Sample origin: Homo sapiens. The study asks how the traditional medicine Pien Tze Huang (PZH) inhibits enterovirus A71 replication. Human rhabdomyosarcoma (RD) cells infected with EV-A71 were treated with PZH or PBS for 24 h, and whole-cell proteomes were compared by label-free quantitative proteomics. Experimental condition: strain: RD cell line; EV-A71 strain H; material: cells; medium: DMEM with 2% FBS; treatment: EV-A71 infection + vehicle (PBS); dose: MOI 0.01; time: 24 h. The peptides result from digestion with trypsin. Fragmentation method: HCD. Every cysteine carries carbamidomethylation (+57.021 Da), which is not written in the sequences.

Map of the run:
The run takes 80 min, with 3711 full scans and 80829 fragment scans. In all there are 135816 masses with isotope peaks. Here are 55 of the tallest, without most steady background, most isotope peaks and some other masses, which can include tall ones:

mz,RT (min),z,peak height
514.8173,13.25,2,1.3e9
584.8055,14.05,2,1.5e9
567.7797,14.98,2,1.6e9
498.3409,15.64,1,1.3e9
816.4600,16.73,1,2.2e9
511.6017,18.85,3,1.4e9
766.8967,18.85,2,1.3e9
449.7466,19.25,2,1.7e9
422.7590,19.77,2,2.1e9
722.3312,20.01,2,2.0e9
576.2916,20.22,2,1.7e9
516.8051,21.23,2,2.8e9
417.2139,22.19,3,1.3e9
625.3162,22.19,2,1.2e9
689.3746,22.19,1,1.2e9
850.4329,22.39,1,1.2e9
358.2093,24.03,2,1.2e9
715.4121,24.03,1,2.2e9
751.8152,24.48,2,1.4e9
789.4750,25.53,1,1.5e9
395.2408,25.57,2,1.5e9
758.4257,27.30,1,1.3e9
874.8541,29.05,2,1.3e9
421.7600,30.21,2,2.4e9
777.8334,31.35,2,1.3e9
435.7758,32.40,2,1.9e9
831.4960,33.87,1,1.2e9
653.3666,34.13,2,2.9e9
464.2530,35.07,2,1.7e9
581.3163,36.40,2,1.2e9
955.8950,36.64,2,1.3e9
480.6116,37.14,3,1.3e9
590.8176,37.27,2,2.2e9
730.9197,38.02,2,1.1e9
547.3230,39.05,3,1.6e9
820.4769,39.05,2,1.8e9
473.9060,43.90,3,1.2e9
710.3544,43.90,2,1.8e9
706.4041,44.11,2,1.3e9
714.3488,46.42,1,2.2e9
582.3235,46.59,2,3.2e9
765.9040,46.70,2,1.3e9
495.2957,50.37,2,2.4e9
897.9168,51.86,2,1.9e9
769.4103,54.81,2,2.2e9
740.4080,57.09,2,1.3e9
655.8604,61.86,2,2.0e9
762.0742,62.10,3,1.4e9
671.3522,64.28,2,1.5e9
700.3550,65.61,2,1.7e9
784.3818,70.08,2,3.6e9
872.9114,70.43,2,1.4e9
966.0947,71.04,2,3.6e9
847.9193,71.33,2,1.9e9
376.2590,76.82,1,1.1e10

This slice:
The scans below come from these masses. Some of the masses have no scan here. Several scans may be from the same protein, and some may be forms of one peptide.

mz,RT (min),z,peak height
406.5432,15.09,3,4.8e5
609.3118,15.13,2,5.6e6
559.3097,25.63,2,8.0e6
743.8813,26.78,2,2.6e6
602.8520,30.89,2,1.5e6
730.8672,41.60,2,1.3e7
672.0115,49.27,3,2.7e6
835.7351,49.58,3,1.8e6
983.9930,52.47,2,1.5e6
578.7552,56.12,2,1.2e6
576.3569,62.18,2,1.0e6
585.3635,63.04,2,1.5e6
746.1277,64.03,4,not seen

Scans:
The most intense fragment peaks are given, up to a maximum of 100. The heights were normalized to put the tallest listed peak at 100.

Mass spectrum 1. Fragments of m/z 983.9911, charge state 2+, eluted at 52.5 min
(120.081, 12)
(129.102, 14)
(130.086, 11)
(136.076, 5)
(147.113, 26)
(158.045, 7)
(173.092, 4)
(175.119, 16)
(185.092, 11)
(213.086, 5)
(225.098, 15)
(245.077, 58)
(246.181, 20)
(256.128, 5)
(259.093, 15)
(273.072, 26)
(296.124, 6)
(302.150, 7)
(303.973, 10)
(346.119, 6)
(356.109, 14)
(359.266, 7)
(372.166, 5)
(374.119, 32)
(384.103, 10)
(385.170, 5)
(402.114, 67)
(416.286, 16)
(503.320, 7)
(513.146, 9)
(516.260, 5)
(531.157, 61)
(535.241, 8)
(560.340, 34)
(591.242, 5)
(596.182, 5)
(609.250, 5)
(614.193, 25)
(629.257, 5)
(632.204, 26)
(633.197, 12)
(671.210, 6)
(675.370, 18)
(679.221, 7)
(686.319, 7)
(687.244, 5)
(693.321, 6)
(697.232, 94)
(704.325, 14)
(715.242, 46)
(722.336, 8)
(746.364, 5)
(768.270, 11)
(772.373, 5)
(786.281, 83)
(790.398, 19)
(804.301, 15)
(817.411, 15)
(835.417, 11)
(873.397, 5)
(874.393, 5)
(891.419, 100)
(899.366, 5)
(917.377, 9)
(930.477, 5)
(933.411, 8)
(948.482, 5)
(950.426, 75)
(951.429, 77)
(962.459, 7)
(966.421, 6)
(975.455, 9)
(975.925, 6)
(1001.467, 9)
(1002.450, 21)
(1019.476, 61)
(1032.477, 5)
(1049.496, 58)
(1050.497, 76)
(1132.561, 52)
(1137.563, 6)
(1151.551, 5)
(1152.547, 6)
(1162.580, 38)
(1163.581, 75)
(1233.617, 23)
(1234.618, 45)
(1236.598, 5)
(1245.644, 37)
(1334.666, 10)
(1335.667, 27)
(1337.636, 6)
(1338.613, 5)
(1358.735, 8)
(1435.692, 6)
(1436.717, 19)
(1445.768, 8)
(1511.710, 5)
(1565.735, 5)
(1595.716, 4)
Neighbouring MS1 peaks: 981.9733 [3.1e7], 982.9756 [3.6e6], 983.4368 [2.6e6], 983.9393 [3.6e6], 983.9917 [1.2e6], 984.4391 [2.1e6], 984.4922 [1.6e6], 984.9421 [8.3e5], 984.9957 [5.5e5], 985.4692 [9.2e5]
Peak assignments: 175.119 (y1 +R), 535.241 (y5), 693.321 (y7 +SA), 891.419 (y9 +PT), 1019.476 (y10 +Q), 1132.561 (y11 +I), 1245.644 (y12 +L), 1358.735 (y13 +L), 1445.768 (y14 +S), 948.482 (y18++), 173.092 (b2 +AT), 609.250 (b6), 722.336 (b7 +L), 835.417 (b8 +L), 873.397 (y9-H2O), 874.393 (y9-NH3), 1001.467 (y10-H2O), 1002.450 (y10-NH3), 772.373 (y15-NH3++), 302.150 (b3-H2O), 591.242 (b6-H2O), 704.325 (b7-H2O), 817.411 (b8-H2O), 120.081 (imm(F))
Match: ATFSDSLLIQPTSAGSTDR
Confidence: high

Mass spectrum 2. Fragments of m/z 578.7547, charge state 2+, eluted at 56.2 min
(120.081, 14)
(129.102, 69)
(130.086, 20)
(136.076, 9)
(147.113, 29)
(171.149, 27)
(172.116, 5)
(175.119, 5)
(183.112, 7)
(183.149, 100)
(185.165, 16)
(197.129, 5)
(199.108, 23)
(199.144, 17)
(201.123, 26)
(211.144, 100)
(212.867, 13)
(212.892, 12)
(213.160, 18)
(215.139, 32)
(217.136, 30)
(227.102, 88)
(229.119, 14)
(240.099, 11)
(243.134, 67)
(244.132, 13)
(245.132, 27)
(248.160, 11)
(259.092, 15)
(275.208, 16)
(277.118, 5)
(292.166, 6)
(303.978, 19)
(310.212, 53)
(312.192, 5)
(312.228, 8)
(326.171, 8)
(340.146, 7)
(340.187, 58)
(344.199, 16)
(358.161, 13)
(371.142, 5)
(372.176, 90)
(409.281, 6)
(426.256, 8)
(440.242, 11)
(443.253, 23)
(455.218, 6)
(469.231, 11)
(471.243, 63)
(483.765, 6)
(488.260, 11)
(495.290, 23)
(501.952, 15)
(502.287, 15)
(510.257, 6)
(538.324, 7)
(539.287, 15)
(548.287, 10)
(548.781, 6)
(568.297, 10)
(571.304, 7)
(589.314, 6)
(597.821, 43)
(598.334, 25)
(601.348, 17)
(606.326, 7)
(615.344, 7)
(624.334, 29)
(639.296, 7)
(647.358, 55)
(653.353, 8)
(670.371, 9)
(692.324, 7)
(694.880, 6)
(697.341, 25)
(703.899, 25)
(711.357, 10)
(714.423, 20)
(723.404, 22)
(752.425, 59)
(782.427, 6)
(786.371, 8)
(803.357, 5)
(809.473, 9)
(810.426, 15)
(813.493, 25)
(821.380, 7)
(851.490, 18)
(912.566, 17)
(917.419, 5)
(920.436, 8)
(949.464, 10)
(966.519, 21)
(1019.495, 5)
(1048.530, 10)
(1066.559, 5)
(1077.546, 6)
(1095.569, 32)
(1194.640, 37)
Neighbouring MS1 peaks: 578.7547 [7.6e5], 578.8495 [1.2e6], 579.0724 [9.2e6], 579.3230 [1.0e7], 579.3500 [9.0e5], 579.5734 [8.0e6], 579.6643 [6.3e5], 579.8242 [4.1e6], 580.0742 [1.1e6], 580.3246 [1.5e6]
Peak assignments: 147.113 (y1 +K), 248.160 (y2 +T), 510.257 (y4 +FD), 639.296 (y5 +E), 786.371 (y6 +F), 917.419 (y7 +M), 240.099 (b2 +(-17.03)-QQ), 371.142 (b3 +M), 129.102 (y1-H2O), 130.086 (y1-NH3), 120.081 (imm(F))
Match: (-17.03)-QQMFEFDTK
Confidence: fairly high
Likely co-fragmented peptide: IEEVPELPLVVEDKVEGYKK/4 at m/z 579.07, with 243.134 (b2), 275.208 (y2), 372.176 (b3), 471.243 (b4), 495.290 (y4), 568.297 (b5), 624.334 (y5), 697.341 (b6), 723.404 (y6), 810.426 (b7), 1095.569 (y9), 1194.640 (y10)

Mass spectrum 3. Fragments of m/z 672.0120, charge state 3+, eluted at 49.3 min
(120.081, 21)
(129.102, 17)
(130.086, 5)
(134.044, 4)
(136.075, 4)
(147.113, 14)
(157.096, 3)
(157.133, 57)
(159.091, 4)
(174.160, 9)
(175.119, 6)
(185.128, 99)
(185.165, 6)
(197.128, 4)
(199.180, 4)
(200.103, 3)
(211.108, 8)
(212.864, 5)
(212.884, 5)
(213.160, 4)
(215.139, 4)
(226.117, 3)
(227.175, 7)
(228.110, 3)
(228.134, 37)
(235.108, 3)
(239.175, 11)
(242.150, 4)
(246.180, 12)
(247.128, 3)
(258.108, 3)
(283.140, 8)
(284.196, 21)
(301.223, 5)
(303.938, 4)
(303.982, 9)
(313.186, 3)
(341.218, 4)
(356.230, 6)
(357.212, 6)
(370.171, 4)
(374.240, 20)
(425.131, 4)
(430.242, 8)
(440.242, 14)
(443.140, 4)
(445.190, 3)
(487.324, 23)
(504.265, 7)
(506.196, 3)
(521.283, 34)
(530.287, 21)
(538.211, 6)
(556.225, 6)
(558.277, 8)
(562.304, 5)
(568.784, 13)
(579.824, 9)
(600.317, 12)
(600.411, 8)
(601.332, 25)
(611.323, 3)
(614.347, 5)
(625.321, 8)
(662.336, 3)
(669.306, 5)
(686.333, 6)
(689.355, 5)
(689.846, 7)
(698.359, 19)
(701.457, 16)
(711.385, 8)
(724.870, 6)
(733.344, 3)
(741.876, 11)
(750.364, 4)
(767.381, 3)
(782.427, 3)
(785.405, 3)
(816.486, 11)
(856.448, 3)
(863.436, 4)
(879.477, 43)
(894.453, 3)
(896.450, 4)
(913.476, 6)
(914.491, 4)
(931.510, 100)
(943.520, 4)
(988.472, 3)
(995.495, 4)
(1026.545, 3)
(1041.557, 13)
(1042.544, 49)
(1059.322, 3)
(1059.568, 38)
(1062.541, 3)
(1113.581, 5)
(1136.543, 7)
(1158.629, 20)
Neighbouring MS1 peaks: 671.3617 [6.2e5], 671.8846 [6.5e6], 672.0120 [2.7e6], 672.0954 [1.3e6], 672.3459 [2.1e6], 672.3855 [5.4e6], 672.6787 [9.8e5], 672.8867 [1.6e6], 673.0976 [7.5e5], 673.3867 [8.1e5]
Peak assignments: 175.119 (y1 +R), 711.385 (y6), 782.427 (y7 +A), 879.477 (y8 +P), 440.242 (y8++), 1026.545 (y9 +F), 1113.581 (y10 +S), 698.359 (y13++ +PGQ), 741.876 (y14++ +S), 157.096 (b2 +VG), 988.472 (b10), 689.355 (y13-H2O++), 689.846 (y13-NH3++), 129.102 (a2), 120.081 (imm(F))
Match: VGLN(+0.98)FSPGQSFPASQAHLR
Confidence: fairly high

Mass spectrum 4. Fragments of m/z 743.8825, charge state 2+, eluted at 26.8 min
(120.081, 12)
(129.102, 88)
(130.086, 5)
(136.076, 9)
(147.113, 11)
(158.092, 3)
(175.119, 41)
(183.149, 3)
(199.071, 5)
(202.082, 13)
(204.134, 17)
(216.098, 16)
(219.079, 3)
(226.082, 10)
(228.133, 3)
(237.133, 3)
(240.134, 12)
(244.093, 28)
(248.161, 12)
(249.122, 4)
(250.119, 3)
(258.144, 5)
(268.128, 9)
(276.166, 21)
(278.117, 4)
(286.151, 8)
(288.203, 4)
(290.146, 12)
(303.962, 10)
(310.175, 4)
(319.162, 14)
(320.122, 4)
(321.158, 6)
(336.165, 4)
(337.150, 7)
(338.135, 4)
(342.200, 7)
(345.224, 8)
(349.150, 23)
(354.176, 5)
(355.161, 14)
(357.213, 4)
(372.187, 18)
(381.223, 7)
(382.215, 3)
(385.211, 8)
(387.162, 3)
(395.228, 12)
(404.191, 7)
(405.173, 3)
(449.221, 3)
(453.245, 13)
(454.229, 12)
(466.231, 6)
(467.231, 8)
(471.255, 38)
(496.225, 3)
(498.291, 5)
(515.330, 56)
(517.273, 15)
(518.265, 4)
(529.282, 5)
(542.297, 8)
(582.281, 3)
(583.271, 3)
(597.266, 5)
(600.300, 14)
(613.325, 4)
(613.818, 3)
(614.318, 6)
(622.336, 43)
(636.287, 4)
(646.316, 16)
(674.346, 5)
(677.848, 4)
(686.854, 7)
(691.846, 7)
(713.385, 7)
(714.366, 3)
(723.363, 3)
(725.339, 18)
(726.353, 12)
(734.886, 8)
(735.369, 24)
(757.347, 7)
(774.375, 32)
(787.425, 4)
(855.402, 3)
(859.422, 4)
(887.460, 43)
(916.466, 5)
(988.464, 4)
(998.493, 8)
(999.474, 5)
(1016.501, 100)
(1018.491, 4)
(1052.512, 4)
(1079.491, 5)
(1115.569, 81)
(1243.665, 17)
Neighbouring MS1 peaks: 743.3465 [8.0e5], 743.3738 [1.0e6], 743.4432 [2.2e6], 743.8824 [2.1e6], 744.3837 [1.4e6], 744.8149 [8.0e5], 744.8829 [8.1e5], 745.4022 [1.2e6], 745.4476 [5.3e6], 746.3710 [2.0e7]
Peak assignments: 175.119 (y1 +R), 290.146 (y2 +D), 404.191 (y3 +N), 517.273 (y4 +L), 646.316 (y5 +E), 774.375 (y6 +Q), 887.460 (y7 +L), 1016.501 (y8 +E), 1115.569 (y9 +V), 1243.665 (y10 +K), 622.336 (y10++), 686.854 (y11++ +E), 244.093 (b2 +NE), 372.187 (b3 +K), 471.255 (b4 +V), 600.300 (b5 +E), 713.385 (b6 +L), 158.092 (y1-NH3), 387.162 (y3-NH3), 757.347 (y6-NH3), 998.493 (y8-H2O), 999.474 (y8-NH3), 613.325 (y10-H2O++), 613.818 (y10-NH3++), 677.848 (y11-H2O++), 226.082 (b2-H2O), 354.176 (b3-H2O), 355.161 (b3-NH3), 453.245 (b4-H2O), 454.229 (b4-NH3), 583.271 (b5-NH3), 216.098 (a2), 735.369 (precursor-NH3++), 228.133 (internal LN), 240.134 (internal EK-H2O), 258.144 (internal EK), 342.200 (internal VEL), 357.213 (internal EKV)
Match: NEKVELQELNDR
Confidence: high

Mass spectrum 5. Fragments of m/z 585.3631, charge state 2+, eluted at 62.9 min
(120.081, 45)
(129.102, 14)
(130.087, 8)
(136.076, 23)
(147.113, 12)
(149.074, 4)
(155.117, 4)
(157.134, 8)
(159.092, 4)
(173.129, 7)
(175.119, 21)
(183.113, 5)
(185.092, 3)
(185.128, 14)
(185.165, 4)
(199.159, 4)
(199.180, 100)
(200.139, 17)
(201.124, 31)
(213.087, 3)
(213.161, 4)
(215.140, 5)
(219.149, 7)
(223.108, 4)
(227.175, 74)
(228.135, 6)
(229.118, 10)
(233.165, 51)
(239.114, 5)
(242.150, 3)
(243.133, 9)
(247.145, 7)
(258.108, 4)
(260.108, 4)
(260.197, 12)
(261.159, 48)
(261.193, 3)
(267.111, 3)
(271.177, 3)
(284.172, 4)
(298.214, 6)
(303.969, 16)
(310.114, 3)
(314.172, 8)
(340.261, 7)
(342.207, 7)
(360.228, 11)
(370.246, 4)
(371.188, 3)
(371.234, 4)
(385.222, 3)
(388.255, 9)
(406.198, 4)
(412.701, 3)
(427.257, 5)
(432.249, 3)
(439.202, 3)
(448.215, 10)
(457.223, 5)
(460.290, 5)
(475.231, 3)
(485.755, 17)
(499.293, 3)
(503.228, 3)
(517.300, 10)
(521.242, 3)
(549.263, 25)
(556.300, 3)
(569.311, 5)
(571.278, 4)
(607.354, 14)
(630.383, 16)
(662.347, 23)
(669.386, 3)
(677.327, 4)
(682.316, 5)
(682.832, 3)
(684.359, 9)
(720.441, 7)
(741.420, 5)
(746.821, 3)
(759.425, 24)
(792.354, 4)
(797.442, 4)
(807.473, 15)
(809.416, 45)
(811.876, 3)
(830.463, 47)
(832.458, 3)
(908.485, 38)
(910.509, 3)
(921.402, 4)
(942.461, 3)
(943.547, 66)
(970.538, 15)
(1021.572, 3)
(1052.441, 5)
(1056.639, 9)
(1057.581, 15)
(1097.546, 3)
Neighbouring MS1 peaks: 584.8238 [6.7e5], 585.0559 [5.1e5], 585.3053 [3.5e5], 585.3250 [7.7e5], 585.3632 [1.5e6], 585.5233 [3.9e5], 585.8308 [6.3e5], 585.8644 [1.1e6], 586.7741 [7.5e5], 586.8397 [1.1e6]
Peak assignments: 147.113 (y1 +K), 260.197 (y2 +L), 388.255 (y3 +Q), 517.300 (y4 +E), 630.383 (y5 +L), 759.425 (y6 +E), 830.463 (y7 +A), 943.547 (y8 +L), 1056.639 (y9 +L), 227.175 (b2 +IL), 340.261 (b3 +L), 129.102 (y1-H2O), 130.087 (y1-NH3), 370.246 (y3-H2O), 371.234 (y3-NH3), 499.293 (y4-H2O), 741.420 (y6-H2O), 199.180 (a2), 298.214 (internal LLA), 314.172 (internal LAE), 427.257 (internal LLAE)
Match: ILLAELEQLK
Confidence: high
Likely co-fragmented peptide: NLMQTLMEDYETHK/3 at m/z 584.94, with 228.135 (b2), 284.172 (y2), 385.222 (y3), 677.327 (y5), 792.354 (y6), 921.402 (y7), 1052.441 (y8)

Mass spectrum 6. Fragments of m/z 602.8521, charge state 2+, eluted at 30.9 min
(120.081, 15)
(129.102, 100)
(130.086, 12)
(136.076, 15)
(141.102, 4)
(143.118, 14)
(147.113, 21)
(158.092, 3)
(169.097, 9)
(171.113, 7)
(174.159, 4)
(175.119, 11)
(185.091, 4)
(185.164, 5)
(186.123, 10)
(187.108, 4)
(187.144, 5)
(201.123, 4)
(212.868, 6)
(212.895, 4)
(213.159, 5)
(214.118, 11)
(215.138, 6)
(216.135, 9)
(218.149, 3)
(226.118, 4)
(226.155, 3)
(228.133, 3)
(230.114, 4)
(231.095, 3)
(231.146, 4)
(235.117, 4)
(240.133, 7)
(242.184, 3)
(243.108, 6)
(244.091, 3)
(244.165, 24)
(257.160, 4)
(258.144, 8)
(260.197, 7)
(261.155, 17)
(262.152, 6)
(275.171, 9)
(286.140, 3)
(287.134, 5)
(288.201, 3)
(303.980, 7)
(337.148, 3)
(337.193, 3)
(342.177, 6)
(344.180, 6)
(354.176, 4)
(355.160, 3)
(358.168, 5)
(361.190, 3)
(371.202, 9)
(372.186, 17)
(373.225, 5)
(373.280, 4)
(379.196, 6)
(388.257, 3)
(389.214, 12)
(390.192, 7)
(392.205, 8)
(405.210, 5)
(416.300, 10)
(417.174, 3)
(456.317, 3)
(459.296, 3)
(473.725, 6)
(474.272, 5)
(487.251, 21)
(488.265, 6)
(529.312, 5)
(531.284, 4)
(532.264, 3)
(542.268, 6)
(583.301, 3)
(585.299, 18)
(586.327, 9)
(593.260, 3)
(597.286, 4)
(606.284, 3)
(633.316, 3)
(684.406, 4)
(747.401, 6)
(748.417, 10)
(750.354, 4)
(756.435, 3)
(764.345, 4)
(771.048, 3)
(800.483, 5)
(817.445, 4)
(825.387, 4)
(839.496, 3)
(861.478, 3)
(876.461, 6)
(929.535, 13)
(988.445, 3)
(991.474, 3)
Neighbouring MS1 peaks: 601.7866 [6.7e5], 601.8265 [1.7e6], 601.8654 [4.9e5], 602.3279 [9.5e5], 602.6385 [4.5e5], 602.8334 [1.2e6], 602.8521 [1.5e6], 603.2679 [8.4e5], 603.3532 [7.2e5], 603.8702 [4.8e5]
Peak assignments: 147.113 (y1 +K), 260.197 (y2 +I), 388.257 (y3 +Q), 459.296 (y4 +A), 800.483 (y7 +EVI), 474.272 (y8++ +F), 258.144 (b2 +KE), 405.210 (b3 +F), 633.316 (b5 +EV), 817.445 (b7 +IA), 129.102 (y1-H2O), 130.086 (y1-NH3), 242.184 (y2-H2O), 929.535 (y8-H2O), 240.133 (b2-H2O), 120.081 (imm(F))
Match: KEFEVIAQIK
Confidence: fairly high

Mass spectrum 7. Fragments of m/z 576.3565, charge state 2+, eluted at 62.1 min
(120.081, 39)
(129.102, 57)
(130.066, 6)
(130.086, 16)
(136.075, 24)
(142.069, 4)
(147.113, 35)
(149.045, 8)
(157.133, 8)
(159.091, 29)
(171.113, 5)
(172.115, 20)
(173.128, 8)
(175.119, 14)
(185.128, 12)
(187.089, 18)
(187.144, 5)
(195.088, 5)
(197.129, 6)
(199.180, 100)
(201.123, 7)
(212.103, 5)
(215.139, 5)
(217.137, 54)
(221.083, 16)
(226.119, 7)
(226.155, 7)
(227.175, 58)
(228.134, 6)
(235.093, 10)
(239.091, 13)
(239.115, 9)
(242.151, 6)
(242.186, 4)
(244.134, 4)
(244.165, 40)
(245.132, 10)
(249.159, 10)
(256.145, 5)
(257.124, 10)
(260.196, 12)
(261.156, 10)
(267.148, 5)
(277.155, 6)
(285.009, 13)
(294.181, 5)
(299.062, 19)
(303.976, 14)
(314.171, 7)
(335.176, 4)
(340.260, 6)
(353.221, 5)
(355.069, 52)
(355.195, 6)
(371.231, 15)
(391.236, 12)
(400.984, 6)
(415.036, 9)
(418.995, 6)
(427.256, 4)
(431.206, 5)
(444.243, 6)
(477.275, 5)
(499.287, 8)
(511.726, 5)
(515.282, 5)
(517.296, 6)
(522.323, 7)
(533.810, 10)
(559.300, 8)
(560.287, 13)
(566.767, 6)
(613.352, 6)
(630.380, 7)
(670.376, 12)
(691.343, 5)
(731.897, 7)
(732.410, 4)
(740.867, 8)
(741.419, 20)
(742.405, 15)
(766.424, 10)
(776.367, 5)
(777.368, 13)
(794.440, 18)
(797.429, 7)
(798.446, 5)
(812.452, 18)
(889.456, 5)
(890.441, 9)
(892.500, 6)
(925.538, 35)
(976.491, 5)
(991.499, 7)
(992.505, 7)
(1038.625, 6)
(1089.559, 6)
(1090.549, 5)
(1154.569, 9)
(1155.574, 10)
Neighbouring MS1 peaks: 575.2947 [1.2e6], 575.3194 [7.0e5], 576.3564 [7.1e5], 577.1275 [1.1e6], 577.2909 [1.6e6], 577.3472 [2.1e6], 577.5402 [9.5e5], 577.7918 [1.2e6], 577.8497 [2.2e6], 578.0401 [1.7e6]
Compared with scan 5, this peptide measures about 18.01 Da lighter. The peaks in common include that scan's b2, b3, y1, y2, y4 and y5. Moved by the same mass: scan 5's y6 to 741.419, y7 to 812.452, y8 to 925.538, y9 to 1038.625.
Peak assignments: 147.113 (y1 +K), 260.196 (y2 +L), 517.296 (y4 +EQ), 630.380 (y5 +L), 741.419 (y6 +E(-18.01)), 812.452 (y7 +A), 925.538 (y8 +L), 1038.625 (y9 +L), 227.175 (b2 +IL), 340.260 (b3 +L), 522.323 (b5 +AE(-18.01)), 892.500 (b8 +LEQ), 129.102 (y1-H2O), 130.086 (y1-NH3), 242.186 (y2-H2O), 371.231 (y3-NH3), 499.287 (y4-H2O), 613.352 (y5-NH3), 794.440 (y7-H2O), 199.180 (a2)
Match: ILLAE(-18.01)LEQLK
Confidence: fairly high

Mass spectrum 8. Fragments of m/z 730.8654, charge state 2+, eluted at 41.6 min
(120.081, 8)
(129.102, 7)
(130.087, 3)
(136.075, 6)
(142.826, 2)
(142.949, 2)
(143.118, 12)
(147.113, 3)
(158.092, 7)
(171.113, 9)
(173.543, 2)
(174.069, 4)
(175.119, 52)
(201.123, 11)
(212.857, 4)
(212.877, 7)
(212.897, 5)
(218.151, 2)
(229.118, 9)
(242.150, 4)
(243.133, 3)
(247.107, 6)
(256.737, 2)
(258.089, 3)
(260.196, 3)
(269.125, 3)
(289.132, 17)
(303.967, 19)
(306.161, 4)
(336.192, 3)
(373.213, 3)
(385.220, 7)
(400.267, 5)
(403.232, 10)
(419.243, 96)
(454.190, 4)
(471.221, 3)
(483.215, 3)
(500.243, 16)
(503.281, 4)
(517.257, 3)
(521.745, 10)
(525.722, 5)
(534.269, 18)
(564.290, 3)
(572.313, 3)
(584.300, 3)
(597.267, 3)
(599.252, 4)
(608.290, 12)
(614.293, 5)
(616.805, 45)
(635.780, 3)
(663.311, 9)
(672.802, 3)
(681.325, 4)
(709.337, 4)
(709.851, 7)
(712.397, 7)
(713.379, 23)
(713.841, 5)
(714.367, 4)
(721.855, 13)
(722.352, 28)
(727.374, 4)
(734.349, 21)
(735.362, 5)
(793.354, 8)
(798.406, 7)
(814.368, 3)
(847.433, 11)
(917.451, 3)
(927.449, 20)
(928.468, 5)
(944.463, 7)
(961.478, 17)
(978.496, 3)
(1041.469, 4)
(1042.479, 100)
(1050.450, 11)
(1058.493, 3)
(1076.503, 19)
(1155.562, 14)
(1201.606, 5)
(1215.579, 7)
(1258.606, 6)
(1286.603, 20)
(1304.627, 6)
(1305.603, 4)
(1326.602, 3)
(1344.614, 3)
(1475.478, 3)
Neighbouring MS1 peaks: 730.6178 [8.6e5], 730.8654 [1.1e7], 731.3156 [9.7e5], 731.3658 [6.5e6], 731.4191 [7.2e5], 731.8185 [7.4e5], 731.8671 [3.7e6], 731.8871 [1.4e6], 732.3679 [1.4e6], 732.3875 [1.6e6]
Peak assignments: 175.119 (y1 +R), 306.161 (y2 +M), 419.243 (y3 +I), 534.269 (y4 +D), 663.311 (y5 +E), 734.349 (y6 +A), 847.433 (y7 +L), 961.478 (y8 +N), 1076.503 (y9 +D), 616.805 (y10++ +R), 681.325 (y11++ +E), 229.118 (b2 +VE), 385.220 (b3 +R), 500.243 (b4 +D), 614.293 (b5 +N), 727.374 (b6 +L), 798.406 (b7 +A), 927.449 (b8 +E), 1042.479 (b9 +D), 521.745 (b9++), 1155.562 (b10 +I), 1286.603 (b11 +M), 158.092 (y1-NH3), 289.132 (y2-NH3), 1058.493 (y9-H2O), 1215.579 (y10-NH3), 608.290 (y10-NH3++), 1344.614 (y11-NH3), 483.215 (b4-NH3), 597.267 (b5-NH3), 201.123 (a2), 1258.606 (a11), 721.855 (precursor-H2O++), 722.352 (precursor-NH3++)
Match: VERDNLAEDIMR
Confidence: high

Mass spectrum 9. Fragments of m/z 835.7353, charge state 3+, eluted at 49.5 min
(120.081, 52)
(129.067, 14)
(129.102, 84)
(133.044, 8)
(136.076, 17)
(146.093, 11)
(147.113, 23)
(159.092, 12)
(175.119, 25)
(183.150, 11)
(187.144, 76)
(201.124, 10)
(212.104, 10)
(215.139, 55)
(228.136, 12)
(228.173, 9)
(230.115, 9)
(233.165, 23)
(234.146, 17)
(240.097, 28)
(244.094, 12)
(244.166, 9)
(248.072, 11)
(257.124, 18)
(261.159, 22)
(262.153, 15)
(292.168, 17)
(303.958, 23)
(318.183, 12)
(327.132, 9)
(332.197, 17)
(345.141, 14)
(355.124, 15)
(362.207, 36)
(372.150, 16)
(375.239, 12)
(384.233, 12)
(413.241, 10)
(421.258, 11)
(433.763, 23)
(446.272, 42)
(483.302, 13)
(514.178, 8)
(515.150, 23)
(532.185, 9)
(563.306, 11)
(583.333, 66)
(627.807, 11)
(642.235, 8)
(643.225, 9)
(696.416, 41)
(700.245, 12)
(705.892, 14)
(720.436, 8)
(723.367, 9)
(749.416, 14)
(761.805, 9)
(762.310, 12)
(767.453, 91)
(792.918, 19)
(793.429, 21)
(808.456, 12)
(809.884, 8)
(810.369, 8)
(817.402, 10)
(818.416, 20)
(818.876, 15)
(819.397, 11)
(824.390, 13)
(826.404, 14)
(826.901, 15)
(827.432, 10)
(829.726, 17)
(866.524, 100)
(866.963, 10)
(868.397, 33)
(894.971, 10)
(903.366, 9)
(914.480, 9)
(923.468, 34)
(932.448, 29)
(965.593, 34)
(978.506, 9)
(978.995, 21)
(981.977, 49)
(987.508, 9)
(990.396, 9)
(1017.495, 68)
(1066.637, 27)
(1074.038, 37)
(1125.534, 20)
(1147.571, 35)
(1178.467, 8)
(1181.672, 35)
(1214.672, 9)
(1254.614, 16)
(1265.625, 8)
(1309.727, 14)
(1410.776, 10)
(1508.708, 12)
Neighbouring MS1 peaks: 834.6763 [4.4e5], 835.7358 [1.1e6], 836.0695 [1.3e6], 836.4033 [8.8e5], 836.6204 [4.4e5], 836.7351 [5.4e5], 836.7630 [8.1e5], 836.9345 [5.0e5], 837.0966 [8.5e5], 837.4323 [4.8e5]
Peak assignments: 175.119 (y1 +R), 262.153 (y2 +S), 375.239 (y3 +L), 446.272 (y4 +A), 583.333 (y5 +H), 292.168 (y5++), 696.416 (y6 +L), 767.453 (y7 +A), 384.233 (y7++), 866.524 (y8 +V), 433.763 (y8++), 965.593 (y9 +V), 483.302 (y9++), 1066.637 (y10 +T), 1181.672 (y11 +D), 1309.727 (y12 +Q), 1410.776 (y13 +T), 705.892 (y13++), 749.416 (y14++ +S), 792.918 (y15++ +S), 894.971 (y17++ +GF), 923.468 (y18++ +G), 987.508 (y19++ +Q), 257.124 (b2 +QQ), 372.150 (b3 +N(+0.98)), 532.185 (b4 +C), 914.480 (y18-H2O++), 978.506 (y19-H2O++), 978.995 (y19-NH3++), 240.097 (b2-NH3), 355.124 (b3-NH3), 514.178 (b4-H2O), 515.150 (b4-NH3), 642.235 (b5-H2O), 643.225 (b5-NH3), 700.245 (b6-NH3), 1178.467 (b11-H2O), 829.726 (precursor-H2O+++), 201.124 (internal TV), 212.104 (internal TQ-H2O), 230.115 (internal TQ), 244.094 (internal QN(+0.98)), 327.132 (internal TQD-H2O), 345.141 (internal TQD), 421.258 (internal VALH), 120.081 (imm(F)), 133.044 (imm(C(cam)))
Match: QQN(+0.98)CQGGFSSTQDTVVALHALSR
Confidence: high

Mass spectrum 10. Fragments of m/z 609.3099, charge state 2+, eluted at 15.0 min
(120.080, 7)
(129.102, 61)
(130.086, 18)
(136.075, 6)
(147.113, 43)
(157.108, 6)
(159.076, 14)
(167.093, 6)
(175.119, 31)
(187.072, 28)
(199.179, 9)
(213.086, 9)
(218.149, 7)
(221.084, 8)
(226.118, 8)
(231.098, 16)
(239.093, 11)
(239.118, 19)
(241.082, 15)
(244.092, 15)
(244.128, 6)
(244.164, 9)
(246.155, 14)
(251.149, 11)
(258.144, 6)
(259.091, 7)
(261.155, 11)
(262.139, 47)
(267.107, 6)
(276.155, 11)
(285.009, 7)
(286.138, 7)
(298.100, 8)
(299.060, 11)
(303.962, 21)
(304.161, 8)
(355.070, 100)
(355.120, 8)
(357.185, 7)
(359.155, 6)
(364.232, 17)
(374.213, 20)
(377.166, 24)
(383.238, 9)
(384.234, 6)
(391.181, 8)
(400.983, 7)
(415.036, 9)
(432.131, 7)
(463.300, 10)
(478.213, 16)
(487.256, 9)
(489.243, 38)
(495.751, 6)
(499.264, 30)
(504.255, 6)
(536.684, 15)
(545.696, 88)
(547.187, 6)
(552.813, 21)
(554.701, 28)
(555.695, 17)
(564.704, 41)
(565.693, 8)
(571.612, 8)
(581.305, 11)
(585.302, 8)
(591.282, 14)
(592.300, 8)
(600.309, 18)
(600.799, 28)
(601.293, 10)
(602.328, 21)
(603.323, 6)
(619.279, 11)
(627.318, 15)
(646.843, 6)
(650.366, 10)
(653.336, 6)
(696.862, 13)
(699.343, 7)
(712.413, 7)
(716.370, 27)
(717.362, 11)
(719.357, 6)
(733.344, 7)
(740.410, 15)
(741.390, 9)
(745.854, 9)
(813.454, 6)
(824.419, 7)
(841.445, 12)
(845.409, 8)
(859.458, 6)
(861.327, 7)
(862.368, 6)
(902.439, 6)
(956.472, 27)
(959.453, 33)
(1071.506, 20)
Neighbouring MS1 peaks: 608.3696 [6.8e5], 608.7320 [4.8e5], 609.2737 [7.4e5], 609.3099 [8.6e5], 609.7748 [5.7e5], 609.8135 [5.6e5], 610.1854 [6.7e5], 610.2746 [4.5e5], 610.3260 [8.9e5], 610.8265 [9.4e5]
Peak assignments: 147.113 (y1 +K), 262.139 (y2 +D), 377.166 (y3 +N(+0.98)), 478.213 (y4 +T), 719.357 (y6 +QL), 384.234 (b3 +RQV), 499.264 (b4 +D), 627.318 (b5 +Q), 740.410 (b6 +L), 841.445 (b7 +T), 956.472 (b8 +N(+0.98)), 1071.506 (b9 +D), 129.102 (y1-H2O), 130.086 (y1-NH3), 244.128 (y2-H2O), 359.155 (y3-H2O), 824.419 (b7-NH3), 712.413 (a6), 813.454 (a7), 600.309 (precursor-H2O++), 600.799 (precursor-NH3++)
Match: RQVDQLTN(+0.98)DK
Confidence: high

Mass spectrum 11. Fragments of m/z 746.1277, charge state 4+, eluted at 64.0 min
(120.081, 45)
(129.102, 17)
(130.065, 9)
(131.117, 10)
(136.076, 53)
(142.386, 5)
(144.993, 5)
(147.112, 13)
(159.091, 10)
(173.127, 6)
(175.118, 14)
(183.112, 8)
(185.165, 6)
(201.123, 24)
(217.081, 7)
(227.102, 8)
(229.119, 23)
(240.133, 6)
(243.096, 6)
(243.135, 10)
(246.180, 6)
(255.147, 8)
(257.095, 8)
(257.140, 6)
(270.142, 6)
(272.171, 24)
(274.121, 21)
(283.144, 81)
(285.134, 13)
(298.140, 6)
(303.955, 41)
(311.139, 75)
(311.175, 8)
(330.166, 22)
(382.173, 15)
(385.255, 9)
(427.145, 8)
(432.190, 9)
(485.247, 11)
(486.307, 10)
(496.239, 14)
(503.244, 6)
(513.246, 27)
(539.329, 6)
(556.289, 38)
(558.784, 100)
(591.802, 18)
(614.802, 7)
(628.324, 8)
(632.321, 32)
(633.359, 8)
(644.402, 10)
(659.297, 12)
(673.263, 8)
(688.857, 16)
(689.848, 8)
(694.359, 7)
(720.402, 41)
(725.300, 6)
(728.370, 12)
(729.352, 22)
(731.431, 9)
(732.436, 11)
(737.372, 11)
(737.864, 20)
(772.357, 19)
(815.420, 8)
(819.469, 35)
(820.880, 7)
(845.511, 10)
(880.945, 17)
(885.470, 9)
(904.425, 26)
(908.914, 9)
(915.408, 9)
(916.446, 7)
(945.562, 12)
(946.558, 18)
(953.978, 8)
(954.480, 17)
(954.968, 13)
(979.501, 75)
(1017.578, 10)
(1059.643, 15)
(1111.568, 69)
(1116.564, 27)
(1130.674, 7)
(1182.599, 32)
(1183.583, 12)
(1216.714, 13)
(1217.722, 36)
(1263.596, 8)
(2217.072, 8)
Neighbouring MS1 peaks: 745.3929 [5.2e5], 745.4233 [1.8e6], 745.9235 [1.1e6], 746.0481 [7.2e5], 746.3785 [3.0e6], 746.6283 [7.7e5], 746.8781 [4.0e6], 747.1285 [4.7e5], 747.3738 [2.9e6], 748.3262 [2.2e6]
Peak assignments: 175.118 (y1 +R), 272.171 (y2 +P), 385.255 (y3 +L), 486.307 (y4 +T), 720.402 (y6 +SF), 819.469 (y7 +V), 979.501 (y8 +C), 1116.564 (y9 +H), 558.784 (y9++), 632.321 (y10++ +F), 688.857 (y11++ +L), 255.147 (y2-NH3), 737.864 (y12-NH3++), 2217.072 (y19-NH3), 1182.599 (y20-NH3++), 737.372 (b13-NH3++), 217.081 (a2), 513.246 (internal DLFH), 120.081 (imm(F))
Match: EN(+0.98)RSLFTDVVAEKDLFHCVSFTLPR
Confidence: fairly high
Other possibilities: ENRSLFTDVVAEKDLFHCVSFTLPR with an M+1 precursor, very low

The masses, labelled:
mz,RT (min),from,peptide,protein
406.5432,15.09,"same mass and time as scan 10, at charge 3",RQVDQLTN(+0.98)DK,VIM
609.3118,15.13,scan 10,RQVDQLTN(+0.98)DK,VIM
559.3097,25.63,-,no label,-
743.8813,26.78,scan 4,NEKVELQELNDR,VIM (or a close relative)
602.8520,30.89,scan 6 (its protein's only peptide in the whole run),KEFEVIAQIK,RALGDS (rests on one peptide)
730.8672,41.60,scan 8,VERDNLAEDIMR,VIM
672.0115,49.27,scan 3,VGLN(+0.98)FSPGQSFPASQAHLR,"A2M of Bos taurus, a contaminant"
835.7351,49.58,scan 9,QQN(+0.98)CQGGFSSTQDTVVALHALSR,"A2M of Bos taurus, a contaminant"
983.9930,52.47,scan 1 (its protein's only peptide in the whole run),ATFSDSLLIQPTSAGSTDR,MAP2 (rests on one peptide)
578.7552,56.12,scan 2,(-17.03)-QQMFEFDTK,UCHL5
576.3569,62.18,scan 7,ILLAE(-18.01)LEQLK,VIM
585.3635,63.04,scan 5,ILLAELEQLK,VIM
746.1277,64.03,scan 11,EN(+0.98)RSLFTDVVAEKDLFHCVSFTLPR,"A2M of Bos taurus, a contaminant"

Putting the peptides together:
- Scans 3, 9 and 11: 3 peptides of Alpha-2-macroglobulin (A2M, Q7SIH1, Bos taurus), a common contaminant. These scans cover residues 69-93, 568-586 and 1278-1300 of its 1510 residues.
- Scans 4, 5, 7, 8 and 10: 4 peptides of Vimentin (VIM, P08670). These scans cover residues 102-113, 130-139, 159-168 and 173-184 of its 466 residues. 1 of the peptides could also come from a close relative.